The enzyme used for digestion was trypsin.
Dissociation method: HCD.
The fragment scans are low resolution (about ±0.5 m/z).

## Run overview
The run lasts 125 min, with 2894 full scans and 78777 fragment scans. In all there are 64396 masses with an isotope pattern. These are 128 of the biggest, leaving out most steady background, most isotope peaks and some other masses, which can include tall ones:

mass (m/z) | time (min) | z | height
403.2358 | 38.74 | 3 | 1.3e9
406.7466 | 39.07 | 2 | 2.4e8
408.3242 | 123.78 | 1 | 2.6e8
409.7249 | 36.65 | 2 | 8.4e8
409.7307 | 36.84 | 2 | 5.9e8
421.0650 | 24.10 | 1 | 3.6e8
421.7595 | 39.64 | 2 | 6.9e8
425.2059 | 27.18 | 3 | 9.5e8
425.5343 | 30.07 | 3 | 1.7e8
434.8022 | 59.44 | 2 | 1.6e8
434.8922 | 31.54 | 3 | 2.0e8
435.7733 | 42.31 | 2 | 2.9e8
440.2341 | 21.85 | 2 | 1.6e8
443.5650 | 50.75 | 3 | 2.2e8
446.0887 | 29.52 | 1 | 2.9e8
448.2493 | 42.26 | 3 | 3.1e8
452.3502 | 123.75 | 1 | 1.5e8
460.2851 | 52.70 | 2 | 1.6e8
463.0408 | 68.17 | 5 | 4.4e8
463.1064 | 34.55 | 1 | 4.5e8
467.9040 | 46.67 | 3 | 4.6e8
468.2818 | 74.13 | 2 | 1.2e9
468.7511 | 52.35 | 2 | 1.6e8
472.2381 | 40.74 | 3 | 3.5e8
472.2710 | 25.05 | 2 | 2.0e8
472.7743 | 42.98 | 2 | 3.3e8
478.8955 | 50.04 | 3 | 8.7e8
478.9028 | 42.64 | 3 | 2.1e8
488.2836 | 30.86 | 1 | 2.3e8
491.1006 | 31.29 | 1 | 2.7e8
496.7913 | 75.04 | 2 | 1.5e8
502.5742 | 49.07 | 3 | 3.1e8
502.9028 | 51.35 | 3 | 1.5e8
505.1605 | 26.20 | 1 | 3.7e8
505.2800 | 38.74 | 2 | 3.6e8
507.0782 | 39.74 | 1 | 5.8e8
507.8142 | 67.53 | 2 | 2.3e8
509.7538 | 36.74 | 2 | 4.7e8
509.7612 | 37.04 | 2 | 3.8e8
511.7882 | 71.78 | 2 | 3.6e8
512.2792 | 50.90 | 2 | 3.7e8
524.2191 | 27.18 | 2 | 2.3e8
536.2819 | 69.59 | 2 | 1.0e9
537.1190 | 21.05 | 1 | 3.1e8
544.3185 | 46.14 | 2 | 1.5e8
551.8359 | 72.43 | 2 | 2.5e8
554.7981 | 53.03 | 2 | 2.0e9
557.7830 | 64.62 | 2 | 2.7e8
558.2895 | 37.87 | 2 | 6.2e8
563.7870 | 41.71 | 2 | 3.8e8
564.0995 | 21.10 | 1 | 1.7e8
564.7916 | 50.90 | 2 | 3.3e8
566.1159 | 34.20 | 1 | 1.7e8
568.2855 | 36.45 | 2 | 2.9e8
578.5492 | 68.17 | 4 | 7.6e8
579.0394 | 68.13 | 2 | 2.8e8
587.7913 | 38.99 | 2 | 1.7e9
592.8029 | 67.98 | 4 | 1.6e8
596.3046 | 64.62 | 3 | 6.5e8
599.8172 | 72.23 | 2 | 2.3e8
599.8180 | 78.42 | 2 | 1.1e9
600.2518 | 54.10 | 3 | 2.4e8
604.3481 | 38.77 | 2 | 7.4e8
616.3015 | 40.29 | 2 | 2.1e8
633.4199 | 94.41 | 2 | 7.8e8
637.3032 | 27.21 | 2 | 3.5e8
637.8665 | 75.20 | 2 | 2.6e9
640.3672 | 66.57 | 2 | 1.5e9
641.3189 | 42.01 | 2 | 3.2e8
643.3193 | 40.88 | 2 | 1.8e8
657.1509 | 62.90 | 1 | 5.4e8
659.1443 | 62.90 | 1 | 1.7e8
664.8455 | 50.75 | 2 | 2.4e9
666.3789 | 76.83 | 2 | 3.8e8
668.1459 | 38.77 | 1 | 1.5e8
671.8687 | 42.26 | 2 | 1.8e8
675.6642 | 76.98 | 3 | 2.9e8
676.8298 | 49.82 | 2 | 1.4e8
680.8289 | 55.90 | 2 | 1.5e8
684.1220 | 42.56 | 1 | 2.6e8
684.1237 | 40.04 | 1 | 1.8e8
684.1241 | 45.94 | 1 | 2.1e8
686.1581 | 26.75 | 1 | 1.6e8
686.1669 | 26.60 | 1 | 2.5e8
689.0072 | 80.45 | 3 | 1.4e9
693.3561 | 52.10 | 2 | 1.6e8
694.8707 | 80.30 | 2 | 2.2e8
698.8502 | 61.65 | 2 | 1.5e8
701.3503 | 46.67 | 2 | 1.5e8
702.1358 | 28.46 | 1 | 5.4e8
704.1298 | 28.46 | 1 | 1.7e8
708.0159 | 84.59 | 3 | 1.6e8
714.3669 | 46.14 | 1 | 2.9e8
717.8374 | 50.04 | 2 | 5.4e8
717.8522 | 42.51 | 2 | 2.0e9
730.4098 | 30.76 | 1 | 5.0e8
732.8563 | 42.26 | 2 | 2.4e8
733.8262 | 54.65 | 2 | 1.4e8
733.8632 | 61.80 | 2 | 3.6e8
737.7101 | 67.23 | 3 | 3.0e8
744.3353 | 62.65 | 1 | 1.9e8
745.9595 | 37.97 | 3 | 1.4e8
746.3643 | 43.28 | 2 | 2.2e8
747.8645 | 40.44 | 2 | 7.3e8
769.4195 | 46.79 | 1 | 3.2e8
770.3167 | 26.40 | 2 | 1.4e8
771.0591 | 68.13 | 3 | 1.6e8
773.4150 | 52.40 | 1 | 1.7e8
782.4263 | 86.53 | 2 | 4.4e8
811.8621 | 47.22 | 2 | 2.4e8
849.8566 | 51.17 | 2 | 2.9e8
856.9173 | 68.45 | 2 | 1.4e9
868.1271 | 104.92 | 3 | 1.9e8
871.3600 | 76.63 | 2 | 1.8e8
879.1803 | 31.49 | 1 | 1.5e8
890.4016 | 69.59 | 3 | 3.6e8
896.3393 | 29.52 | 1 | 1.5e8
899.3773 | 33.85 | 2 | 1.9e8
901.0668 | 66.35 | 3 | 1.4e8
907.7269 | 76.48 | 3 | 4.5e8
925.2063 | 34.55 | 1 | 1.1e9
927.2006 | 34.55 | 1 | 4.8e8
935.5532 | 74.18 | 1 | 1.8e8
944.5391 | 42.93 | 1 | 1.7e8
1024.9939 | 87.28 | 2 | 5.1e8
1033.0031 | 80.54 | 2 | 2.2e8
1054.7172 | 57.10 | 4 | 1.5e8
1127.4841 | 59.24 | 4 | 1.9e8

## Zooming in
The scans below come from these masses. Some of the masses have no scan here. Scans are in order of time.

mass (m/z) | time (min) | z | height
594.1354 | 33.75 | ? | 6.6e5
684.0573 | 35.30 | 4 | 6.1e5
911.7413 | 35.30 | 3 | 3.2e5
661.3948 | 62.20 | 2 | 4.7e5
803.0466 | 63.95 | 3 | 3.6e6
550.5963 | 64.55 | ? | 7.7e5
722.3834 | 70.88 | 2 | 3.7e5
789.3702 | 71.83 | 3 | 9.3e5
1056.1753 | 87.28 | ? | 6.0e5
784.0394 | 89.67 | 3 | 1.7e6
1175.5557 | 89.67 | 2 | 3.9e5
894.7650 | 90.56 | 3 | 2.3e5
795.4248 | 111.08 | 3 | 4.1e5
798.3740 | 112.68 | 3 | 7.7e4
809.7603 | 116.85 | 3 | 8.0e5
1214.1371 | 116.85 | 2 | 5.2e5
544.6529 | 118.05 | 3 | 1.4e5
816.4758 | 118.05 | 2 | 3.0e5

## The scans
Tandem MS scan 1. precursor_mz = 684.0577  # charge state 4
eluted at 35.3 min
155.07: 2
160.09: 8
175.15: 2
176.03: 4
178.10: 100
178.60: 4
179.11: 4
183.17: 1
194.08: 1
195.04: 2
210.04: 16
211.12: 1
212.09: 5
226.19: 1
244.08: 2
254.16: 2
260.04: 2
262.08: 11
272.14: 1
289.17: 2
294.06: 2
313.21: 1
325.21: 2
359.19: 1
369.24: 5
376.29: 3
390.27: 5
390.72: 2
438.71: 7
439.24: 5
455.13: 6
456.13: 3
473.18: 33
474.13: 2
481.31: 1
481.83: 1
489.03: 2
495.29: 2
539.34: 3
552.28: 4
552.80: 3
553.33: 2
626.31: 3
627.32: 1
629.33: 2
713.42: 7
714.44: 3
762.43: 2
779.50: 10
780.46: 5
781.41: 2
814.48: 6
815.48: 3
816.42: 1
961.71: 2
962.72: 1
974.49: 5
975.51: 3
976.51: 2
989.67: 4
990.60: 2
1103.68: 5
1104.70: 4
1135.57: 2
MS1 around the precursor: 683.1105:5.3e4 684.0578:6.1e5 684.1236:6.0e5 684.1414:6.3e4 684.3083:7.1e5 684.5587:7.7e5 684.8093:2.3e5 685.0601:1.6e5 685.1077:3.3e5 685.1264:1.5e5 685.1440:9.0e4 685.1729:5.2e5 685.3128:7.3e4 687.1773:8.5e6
Marked peaks:
y1 +R 175.15
y3 +SN 376.29
y4 +Y 539.34
y5 +S 626.31
y6 +S 713.42
y7 +T 814.48
y8 +C(cam) 974.49
b6 779.50
b8 +PI 989.67
b9 +N 1103.68
y5 isotope 627.32
y6 isotope 714.44
b6 isotope 780.46
y7 isotope 815.48
y8 isotope 975.51
b8 isotope 990.60
b9 isotope 1104.70
Candidate sequences:
1) IRHEENPINPGVDQC(cam)C(cam)TSSYSNR - almost certain, 99%

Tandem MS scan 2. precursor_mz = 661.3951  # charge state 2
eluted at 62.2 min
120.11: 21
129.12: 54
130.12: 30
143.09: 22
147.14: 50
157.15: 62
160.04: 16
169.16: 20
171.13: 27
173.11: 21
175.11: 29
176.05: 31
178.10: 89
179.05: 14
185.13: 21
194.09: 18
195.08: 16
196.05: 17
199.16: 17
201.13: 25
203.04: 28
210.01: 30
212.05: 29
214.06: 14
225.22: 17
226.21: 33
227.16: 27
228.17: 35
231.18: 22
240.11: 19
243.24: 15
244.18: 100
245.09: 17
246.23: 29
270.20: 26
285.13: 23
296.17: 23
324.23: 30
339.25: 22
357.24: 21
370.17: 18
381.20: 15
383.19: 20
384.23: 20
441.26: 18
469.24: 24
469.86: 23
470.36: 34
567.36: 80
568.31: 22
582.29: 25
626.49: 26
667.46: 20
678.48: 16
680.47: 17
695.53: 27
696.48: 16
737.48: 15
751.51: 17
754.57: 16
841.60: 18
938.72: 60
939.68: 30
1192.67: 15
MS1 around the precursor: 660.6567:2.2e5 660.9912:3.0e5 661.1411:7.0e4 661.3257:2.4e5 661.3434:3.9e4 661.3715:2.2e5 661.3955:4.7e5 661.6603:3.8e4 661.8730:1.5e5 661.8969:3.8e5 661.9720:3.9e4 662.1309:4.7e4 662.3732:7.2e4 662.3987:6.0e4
Marked peaks:
y1 +K 147.14
y2 +P 244.18
y3 +L 357.24
y4 +L 470.36
y6 +GV 626.49
y7 +Q 754.57
y8 +S 841.60
y9 +P 938.72
y9 2+ 469.86
b2 +VG 157.15
b3 +L 270.20
b4 +N 384.23
y2-H2O 226.21
y3-H2O 339.25
y7-NH3 737.48
b7-H2O 678.48
a2 129.12
y9 isotope 939.68
Candidate sequences:
1) VGLNPSQGVLLPK - almost certain, 99%

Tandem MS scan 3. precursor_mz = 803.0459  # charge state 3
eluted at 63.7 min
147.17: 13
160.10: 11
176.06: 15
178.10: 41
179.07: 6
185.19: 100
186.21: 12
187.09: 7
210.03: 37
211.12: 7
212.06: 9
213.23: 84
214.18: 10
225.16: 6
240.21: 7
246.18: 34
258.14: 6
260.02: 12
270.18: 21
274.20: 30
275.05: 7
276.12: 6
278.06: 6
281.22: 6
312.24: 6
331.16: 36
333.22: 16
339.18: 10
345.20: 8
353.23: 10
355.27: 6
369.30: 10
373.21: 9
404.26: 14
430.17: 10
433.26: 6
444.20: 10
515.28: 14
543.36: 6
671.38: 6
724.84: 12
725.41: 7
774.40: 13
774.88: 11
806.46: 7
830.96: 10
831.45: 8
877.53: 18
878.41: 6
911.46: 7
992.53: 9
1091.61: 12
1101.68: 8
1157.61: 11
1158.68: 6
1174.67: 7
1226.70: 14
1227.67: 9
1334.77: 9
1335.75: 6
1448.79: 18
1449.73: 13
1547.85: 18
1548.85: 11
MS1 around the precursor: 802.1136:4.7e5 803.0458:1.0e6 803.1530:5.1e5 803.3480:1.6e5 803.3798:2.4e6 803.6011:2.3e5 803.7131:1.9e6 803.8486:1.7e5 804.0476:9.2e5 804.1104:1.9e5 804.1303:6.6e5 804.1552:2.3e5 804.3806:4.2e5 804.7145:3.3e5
Marked peaks: nothing assigned
Candidate sequences: unassigned

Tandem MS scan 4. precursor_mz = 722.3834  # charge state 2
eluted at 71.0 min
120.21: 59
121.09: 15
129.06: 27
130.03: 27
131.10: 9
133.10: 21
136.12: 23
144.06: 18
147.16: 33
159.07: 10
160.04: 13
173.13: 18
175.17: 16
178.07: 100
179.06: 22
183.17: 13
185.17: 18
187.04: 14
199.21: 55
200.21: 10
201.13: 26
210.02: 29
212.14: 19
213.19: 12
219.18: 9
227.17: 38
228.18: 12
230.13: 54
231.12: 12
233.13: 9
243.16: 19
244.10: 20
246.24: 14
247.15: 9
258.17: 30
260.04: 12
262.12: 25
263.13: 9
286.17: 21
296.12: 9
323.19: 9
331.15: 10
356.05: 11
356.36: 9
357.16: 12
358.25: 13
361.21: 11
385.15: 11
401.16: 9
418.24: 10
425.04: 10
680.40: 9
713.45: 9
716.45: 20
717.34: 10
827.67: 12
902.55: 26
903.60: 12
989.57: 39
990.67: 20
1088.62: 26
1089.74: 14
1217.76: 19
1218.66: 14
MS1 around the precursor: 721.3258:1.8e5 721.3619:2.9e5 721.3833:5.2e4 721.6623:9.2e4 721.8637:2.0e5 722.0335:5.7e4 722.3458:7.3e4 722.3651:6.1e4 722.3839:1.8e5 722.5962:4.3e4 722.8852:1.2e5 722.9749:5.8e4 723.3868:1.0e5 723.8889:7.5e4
Marked peaks:
y1 +R 175.17
y2 +W 361.21
y3 +G 418.24
y6 +LAN 716.45
y8 +GE 902.55
y9 +S 989.57
y10 +V 1088.62
y11 +E 1217.76
b2 +LL 227.17
b3 +E 356.36
a2 199.21
p-H2O 2+ 713.45
W immonium 159.07
y6 isotope 717.34
y8 isotope 903.60
y9 isotope 990.67
y10 isotope 1089.74
y11 isotope 1218.66
Candidate sequences:
1) LLEVSGELANGWR - almost certain, 99%

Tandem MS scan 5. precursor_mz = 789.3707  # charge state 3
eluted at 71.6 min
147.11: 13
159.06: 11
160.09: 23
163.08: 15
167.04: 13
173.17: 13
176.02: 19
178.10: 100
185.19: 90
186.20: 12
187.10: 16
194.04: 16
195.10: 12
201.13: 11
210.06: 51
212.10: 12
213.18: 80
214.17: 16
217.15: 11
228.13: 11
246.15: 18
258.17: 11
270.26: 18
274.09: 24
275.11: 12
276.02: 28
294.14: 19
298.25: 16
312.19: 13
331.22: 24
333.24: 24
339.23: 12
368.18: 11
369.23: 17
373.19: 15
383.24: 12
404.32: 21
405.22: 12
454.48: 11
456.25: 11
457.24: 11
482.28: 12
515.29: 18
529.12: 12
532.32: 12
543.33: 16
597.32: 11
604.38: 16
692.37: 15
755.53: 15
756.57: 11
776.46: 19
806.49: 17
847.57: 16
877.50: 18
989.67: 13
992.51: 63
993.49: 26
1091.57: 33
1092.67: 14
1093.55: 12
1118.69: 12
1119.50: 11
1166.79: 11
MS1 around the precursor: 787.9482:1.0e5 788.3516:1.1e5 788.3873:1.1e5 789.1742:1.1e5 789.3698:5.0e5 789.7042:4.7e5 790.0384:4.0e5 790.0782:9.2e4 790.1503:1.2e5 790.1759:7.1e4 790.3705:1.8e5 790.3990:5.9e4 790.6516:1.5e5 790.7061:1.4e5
Marked peaks:
y1 +K 147.11
y3 +GE 333.24
y4 +A 404.32
y5 +Q 532.32
y6 +C(cam) 692.37
y8 +AN 877.50
y9 +D 992.51
y10 +V 1091.57
b2 +VL 213.18
b4 +VG 369.23
b7 +LC(cam)I 755.53
y5-NH3 515.29
a2 185.19
y7 or y14 2+ 806.49
y9 isotope 993.49
y10 isotope 1092.67
Candidate sequences:
1) VLVGLC(cam)IVNC(cam)M(ox)VDANC(cam)QAGEK - almost certain, 99%

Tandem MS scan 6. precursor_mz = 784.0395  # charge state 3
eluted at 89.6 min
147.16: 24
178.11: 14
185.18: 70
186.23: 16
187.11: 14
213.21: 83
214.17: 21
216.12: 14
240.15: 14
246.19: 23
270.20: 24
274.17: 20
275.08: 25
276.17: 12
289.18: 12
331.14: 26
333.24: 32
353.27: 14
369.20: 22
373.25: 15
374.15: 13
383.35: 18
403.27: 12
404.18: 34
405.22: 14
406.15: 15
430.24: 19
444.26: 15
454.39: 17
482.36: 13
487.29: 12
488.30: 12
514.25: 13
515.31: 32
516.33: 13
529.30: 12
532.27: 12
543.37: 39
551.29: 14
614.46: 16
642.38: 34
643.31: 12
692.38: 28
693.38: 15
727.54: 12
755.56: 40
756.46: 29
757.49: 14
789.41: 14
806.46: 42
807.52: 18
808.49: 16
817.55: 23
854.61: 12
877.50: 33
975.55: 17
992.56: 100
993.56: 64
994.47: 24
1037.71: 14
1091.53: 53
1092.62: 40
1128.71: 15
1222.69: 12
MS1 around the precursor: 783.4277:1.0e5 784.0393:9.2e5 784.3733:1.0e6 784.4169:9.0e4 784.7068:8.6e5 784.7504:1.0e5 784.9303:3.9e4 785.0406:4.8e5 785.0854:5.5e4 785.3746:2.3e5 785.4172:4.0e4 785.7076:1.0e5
Compared with scan 5, the neutral mass is about 15.99 Da lighter. Shared peaks include scan 5's y1, y3, y4, y5, y6, y8, y9 and y10.
Marked peaks:
y1 +K 147.16
y2 +E 276.17
y3 +G 333.24
y4 +A 404.18
y5 +Q 532.27
y6 +C(cam) 692.38
y7 +N 806.46
y8 +A 877.50
y9 +D 992.56
y10 +V 1091.53
y11 +M 1222.69
b2 +VL 213.21
b4 +VG 369.20
b5 +L 482.36
b6 +C(cam) 642.38
b7 +I 755.56
b8 +V 854.61
b10 +NC(cam) 1128.71
y5-NH3 515.31
a2 185.18
a5 454.39
a6 614.46
a7 727.54
y7-NH3 or y14-H2O 2+ 789.41
y5-NH3 isotope 516.33
b6 isotope 643.31
y6 isotope 693.38
y7 isotope 807.52
y9 isotope 993.56
y10 isotope 1092.62
Candidate sequences:
1) VLVGLC(cam)IVNC(cam)MVDANC(cam)QAGEK - almost certain, 99%

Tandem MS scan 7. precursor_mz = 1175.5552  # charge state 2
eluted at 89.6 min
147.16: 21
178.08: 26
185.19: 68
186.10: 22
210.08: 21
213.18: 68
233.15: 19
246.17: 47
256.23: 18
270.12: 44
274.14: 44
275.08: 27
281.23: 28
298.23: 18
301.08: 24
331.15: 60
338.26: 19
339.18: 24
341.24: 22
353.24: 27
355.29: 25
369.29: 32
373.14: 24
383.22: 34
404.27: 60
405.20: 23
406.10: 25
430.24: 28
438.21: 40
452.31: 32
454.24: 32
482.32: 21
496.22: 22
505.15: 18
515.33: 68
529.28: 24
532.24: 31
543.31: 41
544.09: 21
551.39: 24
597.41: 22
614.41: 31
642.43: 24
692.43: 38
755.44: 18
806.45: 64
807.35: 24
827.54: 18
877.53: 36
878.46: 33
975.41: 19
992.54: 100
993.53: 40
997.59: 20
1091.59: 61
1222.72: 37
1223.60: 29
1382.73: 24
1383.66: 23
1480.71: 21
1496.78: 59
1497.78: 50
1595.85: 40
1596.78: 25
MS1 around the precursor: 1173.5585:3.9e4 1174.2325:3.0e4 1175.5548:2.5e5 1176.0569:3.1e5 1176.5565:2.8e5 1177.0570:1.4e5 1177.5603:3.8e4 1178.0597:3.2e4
The same neutral mass as scan 6, at another charge and at about the same time. Shared peaks include that scan's y4, y5, y6, y7, y8, y9, y10 and y11.
Marked peaks:
y1 +K 147.16
y4 +AGE 404.27
y5 +Q 532.24
y6 +C(cam) 692.43
y7 +N 806.45
y8 +A 877.53
y9 +D 992.54
y10 +V 1091.59
y11 +M 1222.72
y12 +C(cam) 1382.73
y13 +N 1496.78
y14 +V 1595.85
b2 +VL 213.18
b4 +VG 369.29
b5 +L 482.32
b6 +C(cam) 642.43
b7 +I 755.44
y9-NH3 975.41
a2 185.19
a4 341.24
y4 isotope 405.20
y7 isotope 807.35
y9 isotope 993.53
y11 isotope 1223.60
y12 isotope 1383.66
y13 isotope 1497.78
y14 isotope 1596.78
Candidate sequences:
1) VLVGLC(cam)IVNC(cam)MVDANC(cam)QAGEK - almost certain, 99%

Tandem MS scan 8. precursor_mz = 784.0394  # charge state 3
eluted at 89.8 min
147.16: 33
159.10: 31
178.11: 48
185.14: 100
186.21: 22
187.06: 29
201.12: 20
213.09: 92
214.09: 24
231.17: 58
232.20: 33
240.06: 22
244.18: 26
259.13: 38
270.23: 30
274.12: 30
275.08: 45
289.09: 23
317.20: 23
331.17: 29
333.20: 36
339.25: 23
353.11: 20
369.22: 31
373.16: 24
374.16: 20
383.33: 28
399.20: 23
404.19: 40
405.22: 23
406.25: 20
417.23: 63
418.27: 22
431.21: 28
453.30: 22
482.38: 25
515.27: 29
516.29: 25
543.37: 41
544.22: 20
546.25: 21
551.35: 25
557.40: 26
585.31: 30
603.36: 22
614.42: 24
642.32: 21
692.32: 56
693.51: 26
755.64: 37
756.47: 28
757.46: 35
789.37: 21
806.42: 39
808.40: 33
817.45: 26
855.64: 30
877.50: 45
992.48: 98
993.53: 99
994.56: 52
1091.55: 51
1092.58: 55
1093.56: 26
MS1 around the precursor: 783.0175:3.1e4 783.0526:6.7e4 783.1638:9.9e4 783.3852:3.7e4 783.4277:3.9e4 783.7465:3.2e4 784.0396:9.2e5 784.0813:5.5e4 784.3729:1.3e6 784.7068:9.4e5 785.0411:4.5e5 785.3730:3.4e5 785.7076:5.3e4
The same precursor as scan 6 and at about the same time. Shared peaks include scan 6's y1, y3, y4, y6, y7, y8, y9 and y10.
Marked peaks:
y1 +K 147.16
y3 +GE 333.20
y4 +A 404.19
y6 +C(cam)Q 692.32
y7 +N 806.42
y8 +A 877.50
y9 +D 992.48
y10 +V 1091.55
y10 2+ 546.25
b2 +VL 213.09
b4 +VG 369.22
b5 +L 482.38
b6 +C(cam) 642.32
b7 +I 755.64
y5-NH3 515.27
a2 185.14
a6 614.42
y7-NH3 or y14-H2O 2+ 789.37
y6 isotope 693.51
Candidate sequences:
1) VLVGLC(cam)IVNC(cam)MVDANC(cam)QAGEK - almost certain, 99%

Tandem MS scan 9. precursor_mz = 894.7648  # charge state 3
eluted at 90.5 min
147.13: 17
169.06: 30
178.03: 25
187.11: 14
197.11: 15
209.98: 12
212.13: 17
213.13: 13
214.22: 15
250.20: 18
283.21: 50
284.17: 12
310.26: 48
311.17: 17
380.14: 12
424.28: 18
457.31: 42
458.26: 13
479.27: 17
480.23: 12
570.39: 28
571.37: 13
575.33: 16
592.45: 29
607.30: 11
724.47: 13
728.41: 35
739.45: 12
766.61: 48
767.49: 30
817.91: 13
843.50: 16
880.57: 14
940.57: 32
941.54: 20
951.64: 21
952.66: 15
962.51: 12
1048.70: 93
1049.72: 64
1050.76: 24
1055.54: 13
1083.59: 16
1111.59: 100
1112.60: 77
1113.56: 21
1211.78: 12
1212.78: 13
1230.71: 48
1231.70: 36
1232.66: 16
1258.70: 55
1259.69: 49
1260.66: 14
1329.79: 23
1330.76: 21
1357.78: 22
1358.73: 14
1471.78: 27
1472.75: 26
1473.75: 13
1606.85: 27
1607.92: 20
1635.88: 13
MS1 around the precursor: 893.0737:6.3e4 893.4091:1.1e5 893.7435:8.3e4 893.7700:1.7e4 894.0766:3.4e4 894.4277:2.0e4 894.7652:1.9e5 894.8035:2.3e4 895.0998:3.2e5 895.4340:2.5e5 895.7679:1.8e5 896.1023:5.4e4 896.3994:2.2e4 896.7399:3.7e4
Marked peaks:
y1 +K 147.13
y2 +Y 310.26
y3 +F 457.31
y4 +L 570.39
y6 +PV 766.61
y7 +N 880.57
y8 +A 951.64
y9 +P 1048.70
y10 +Y 1211.78
b6 728.41
b8 +PD 940.57
b10 +NG 1111.59
b11 +F 1258.70
b12 +V 1357.78
b13 +N 1471.78
b14 2+ +Y 817.91
y21-H2O 2+ 1212.78
a10 1083.59
y3 isotope 458.26
y4 isotope 571.37
y6 isotope 767.49
b8 isotope 941.54
y8 isotope 952.66
y9 isotope 1049.72
b10 isotope 1112.60
b11 isotope 1259.69
b12 isotope 1358.73
b13 isotope 1472.75
Candidate sequences:
1) C(pyrocam)PFPSRPDNGFVNYPANPVLFYK - more likely than not, 65%

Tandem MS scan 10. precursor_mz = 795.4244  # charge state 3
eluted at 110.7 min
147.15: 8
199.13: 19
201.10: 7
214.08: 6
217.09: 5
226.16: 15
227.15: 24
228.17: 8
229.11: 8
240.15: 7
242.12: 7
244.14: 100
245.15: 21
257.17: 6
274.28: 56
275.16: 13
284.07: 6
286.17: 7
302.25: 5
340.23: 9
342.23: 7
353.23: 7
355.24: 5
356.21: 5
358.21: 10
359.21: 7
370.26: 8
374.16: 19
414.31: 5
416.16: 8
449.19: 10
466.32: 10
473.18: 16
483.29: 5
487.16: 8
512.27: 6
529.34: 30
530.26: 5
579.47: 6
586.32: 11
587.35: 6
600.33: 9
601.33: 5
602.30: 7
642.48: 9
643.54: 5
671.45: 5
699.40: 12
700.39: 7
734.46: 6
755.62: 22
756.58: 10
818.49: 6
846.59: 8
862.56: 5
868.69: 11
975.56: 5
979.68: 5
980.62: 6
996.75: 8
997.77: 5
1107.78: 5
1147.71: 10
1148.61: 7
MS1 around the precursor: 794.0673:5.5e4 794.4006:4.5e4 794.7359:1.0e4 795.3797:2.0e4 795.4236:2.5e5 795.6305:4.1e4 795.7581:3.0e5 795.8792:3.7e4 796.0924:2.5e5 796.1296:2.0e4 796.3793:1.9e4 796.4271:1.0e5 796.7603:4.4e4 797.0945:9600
Marked peaks:
y1 +K 147.15
y2 +P 244.14
y4 +GD 416.16
y5 +I 529.34
y6 +I 642.48
y7 +L 755.62
y8 +L 868.69
y9 +Q 996.75
b5 600.33
b6 +V 699.40
b7 +F 846.59
b8 +E 975.56
b10 +GD 1147.71
y2-H2O 226.16
y5-NH3 512.27
y9-NH3 979.68
a2 199.13
b2 or y2-NH3 227.15
y5 isotope 530.26
y6 isotope 643.54
y7 isotope 756.58
y9 isotope 997.77
b10 isotope 1148.61
Candidate sequences:
1) ILDEEVFEGDIQQLLIIGDPK - almost certain, 99%

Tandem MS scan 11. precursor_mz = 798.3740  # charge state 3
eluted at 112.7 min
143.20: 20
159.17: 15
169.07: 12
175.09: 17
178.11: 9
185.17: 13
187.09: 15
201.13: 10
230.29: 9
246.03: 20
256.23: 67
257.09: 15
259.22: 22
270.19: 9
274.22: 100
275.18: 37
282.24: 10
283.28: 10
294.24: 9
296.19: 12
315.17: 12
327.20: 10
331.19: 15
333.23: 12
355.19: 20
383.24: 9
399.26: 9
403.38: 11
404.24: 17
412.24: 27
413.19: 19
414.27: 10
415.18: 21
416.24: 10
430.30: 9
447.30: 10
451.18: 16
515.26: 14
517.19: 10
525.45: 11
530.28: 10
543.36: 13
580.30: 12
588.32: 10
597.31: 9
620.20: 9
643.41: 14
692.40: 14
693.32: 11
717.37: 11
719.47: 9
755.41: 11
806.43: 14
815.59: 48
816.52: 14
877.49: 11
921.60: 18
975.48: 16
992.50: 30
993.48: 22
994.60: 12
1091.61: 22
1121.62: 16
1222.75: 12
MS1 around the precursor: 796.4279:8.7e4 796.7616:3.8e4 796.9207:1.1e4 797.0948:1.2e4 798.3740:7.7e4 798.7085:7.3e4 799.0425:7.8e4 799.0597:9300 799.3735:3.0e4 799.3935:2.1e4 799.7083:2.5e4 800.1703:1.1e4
Against scan 6, the neutral mass is about 43.00 Da heavier. Recurring here: scan 6's y3, y4, y6, y7, y8, y9 and y10. Shifted by that mass: scan 6's b2 to 256.23, b4 to 412.24, b5 to 525.45.
Marked peaks:
y3 +GEK 333.23
y4 +A 404.24
y6 +C(cam)Q 692.40
y7 +N 806.43
y8 +A 877.49
y9 +D 992.50
y10 +V 1091.61
b1 +(carb)-V 143.20
b2 +L 256.23
b4 +VG 412.24
b5 +L 525.45
y2-NH3 259.22
y9-NH3 975.48
y9 isotope 993.48
Candidate sequences:
1) (carb)-VLVGLC(cam)IVNC(cam)MVDANC(cam)QAGEK - highly likely, 90%

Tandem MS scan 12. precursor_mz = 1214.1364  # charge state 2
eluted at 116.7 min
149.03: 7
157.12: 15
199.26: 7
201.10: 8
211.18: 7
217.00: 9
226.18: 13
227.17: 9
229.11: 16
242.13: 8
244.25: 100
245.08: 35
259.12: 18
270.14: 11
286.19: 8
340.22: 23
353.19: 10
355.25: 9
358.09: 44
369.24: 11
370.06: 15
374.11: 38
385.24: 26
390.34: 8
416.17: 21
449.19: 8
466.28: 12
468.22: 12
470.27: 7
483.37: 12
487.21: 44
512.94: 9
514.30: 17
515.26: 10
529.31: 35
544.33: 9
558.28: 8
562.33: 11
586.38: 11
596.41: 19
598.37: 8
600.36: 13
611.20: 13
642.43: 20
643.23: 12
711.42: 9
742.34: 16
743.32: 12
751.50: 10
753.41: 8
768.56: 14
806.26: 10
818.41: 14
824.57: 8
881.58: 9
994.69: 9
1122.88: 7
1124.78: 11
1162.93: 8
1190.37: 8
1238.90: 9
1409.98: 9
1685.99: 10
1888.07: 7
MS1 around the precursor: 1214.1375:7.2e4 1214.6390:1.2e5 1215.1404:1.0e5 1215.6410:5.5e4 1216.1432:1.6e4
Against scan 10, this peptide measures about 43.01 Da heavier. Shared peaks include scan 10's y2, y4, y5 and y6. Moved by the same mass: that scan's b6 to 742.34, b10 to 1190.37.
Marked peaks:
y2 +PK 244.25
y4 +GD 416.17
y5 +I 529.31
y6 +I 642.43
y10 1124.78
y13 +GDI 1409.98
y15 +FE 1685.99
b1 +(carb)-I 157.12
b2 +L 270.14
b3 +D 385.24
b4 +E 514.30
b6 +EV 742.34
b10 1190.37
y2-H2O 226.18
a2 242.13
Candidate sequences:
1) (carb)-ILDEEVFEGDIQQLLIIGDPK - highly likely, 90%

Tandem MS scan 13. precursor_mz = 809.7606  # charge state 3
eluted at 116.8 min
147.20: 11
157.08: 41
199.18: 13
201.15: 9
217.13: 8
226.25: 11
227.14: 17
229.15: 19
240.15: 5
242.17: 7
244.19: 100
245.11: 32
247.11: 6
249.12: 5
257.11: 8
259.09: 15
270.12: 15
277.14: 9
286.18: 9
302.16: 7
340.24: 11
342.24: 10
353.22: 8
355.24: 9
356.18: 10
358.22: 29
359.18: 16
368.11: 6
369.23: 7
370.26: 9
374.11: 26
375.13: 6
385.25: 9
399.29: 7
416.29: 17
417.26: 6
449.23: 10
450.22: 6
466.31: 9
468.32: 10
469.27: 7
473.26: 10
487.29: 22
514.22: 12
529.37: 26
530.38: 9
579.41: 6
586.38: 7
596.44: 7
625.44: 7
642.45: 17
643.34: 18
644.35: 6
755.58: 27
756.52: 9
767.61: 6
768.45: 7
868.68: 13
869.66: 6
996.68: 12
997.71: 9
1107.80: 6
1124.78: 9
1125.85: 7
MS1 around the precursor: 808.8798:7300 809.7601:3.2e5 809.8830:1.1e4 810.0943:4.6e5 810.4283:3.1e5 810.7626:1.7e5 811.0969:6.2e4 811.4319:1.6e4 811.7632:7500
The same neutral mass as scan 12, in a different charge state and at about the same time. Shared peaks include scan 12's b2, b3, b4, y2, y4, y5, y6 and y10.
Marked peaks:
y1 +K 147.20
y2 +P 244.19
y4 +GD 416.29
y5 +I 529.37
y6 +I 642.45
y7 +L 755.58
y8 +L 868.68
y9 +Q 996.68
y10 +Q 1124.78
b1 +(carb)-I 157.08
b2 +L 270.12
b3 +D 385.25
b4 +E 514.22
b5 +E 643.34
y2-H2O 226.25
y3-NH3 342.24
y4-NH3 399.29
y10-NH3 1107.80
a2 242.17
y4 isotope 417.26
y5 isotope 530.38
b5 isotope 644.35
y7 isotope 756.52
y8 isotope 869.66
y9 isotope 997.71
y10 isotope 1125.85
Candidate sequences:
1) (carb)-ILDEEVFEGDIQQLLIIGDPK - highly likely, 90%

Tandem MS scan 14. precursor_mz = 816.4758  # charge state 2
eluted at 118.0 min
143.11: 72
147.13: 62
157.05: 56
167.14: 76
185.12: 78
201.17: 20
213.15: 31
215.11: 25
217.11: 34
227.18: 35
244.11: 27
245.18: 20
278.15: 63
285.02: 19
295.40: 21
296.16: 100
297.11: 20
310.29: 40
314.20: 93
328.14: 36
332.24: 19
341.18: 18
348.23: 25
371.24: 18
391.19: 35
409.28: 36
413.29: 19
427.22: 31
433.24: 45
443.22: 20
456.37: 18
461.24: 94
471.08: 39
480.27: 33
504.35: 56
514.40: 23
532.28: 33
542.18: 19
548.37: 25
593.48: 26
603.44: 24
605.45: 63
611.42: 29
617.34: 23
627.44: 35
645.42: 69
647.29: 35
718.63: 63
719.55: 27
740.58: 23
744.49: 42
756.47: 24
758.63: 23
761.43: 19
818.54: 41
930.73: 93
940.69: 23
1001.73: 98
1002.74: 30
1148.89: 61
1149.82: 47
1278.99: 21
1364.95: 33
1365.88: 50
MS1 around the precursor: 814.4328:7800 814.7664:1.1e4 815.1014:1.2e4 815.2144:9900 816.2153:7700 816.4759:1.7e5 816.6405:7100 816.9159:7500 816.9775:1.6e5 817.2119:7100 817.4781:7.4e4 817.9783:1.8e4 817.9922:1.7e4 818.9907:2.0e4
Marked peaks:
y1 +K 147.13
y2 +M 278.15
y3 +L 391.19
y4 +L 504.35
y5 +T 605.45
y6 +L 718.63
y7 2+ +V 409.28
y8 +L 930.73
y9 +A 1001.73
y10 +F 1148.89
y12 +SE 1364.95
a2 143.11
a5 456.37
a6 603.44
y6 isotope 719.55
y9 isotope 1002.74
y10 isotope 1149.82
Candidate sequences:
1) GLPSEFALVLTLLMK - almost certain, 99%

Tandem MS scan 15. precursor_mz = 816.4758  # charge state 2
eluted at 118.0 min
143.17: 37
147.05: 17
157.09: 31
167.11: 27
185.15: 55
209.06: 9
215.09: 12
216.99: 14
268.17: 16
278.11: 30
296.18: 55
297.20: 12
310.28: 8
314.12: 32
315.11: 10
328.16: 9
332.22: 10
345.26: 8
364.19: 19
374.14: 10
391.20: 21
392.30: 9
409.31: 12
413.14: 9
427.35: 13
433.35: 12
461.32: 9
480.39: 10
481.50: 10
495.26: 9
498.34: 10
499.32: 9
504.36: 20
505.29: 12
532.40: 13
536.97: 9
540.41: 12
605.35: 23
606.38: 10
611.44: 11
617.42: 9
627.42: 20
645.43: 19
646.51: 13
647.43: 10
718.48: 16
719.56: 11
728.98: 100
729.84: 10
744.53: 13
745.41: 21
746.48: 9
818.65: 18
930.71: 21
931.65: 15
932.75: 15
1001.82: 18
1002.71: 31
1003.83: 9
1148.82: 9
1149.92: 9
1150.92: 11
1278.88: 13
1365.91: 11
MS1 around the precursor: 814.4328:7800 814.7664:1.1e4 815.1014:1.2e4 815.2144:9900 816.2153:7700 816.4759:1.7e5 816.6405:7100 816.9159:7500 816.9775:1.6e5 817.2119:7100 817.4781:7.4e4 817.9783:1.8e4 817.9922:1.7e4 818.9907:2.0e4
Same precursor as scan 14 and at about the same time. The peaks in common include that scan's y2, y3, y4, y5, y6, y7 2+, y8 and y10.
Marked peaks:
y1 +K 147.05
y2 +M 278.11
y3 +L 391.20
y4 +L 504.36
y5 +T 605.35
y6 +L 718.48
y7 2+ +V 409.31
y8 +L 930.71
y10 +FA 1148.82
b3 +GLP 268.17
a2 143.17
y5 isotope 606.38
y8 isotope 931.65
Candidate sequences:
1) GLPSEFALVLTLLMK - almost certain, 99%

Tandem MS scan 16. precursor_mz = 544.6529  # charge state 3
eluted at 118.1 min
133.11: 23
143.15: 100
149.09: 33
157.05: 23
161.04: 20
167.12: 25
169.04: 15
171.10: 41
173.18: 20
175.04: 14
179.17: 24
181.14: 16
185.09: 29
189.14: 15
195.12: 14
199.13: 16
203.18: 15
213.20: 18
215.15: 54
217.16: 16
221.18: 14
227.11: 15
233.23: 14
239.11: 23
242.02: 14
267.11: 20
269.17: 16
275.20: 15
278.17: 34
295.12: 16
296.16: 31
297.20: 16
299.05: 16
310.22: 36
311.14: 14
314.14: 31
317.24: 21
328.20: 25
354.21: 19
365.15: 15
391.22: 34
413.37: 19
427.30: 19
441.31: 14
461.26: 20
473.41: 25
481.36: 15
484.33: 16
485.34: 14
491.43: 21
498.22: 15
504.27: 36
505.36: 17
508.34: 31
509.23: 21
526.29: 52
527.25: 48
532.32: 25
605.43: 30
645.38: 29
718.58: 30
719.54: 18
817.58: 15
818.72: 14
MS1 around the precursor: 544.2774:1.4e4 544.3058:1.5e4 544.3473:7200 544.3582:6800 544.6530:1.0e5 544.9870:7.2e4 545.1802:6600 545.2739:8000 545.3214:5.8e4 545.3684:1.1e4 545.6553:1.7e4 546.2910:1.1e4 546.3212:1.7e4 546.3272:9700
The same neutral mass as scan 14, at another charge and at about the same time. Recurring here: scan 14's y2, y3, y4, y5 and y6.
Marked peaks:
y2 +MK 278.17
y3 +L 391.22
y4 +L 504.27
y5 +T 605.43
y6 +L 718.58
y7 +V 817.58
b2 +GL 171.10
b5 +PSE 484.33
a2 143.15
y6 isotope 719.54
Candidate sequences:
1) GLPSEFALVLTLLMK - almost certain, 99%

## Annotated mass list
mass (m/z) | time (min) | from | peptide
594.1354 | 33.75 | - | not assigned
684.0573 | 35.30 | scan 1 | IRHEENPINPGVDQC(cam)C(cam)TSSYSNR
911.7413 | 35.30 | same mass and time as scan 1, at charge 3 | IRHEENPINPGVDQC(cam)C(cam)TSSYSNR
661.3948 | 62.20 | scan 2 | VGLNPSQGVLLPK
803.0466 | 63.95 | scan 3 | not assigned
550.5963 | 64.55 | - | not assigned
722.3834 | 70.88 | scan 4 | LLEVSGELANGWR
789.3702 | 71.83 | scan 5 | VLVGLC(cam)IVNC(cam)M(ox)VDANC(cam)QAGEK
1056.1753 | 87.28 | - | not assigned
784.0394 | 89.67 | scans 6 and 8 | VLVGLC(cam)IVNC(cam)MVDANC(cam)QAGEK
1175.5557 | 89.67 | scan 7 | VLVGLC(cam)IVNC(cam)MVDANC(cam)QAGEK
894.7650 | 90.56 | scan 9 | C(pyrocam)PFPSRPDNGFVNYPANPVLFYK (uncertain)
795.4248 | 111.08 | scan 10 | ILDEEVFEGDIQQLLIIGDPK
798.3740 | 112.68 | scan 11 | (carb)-VLVGLC(cam)IVNC(cam)MVDANC(cam)QAGEK
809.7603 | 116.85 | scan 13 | (carb)-ILDEEVFEGDIQQLLIIGDPK
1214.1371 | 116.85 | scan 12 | (carb)-ILDEEVFEGDIQQLLIIGDPK
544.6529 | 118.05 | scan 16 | GLPSEFALVLTLLMK
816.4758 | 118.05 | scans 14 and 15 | GLPSEFALVLTLLMK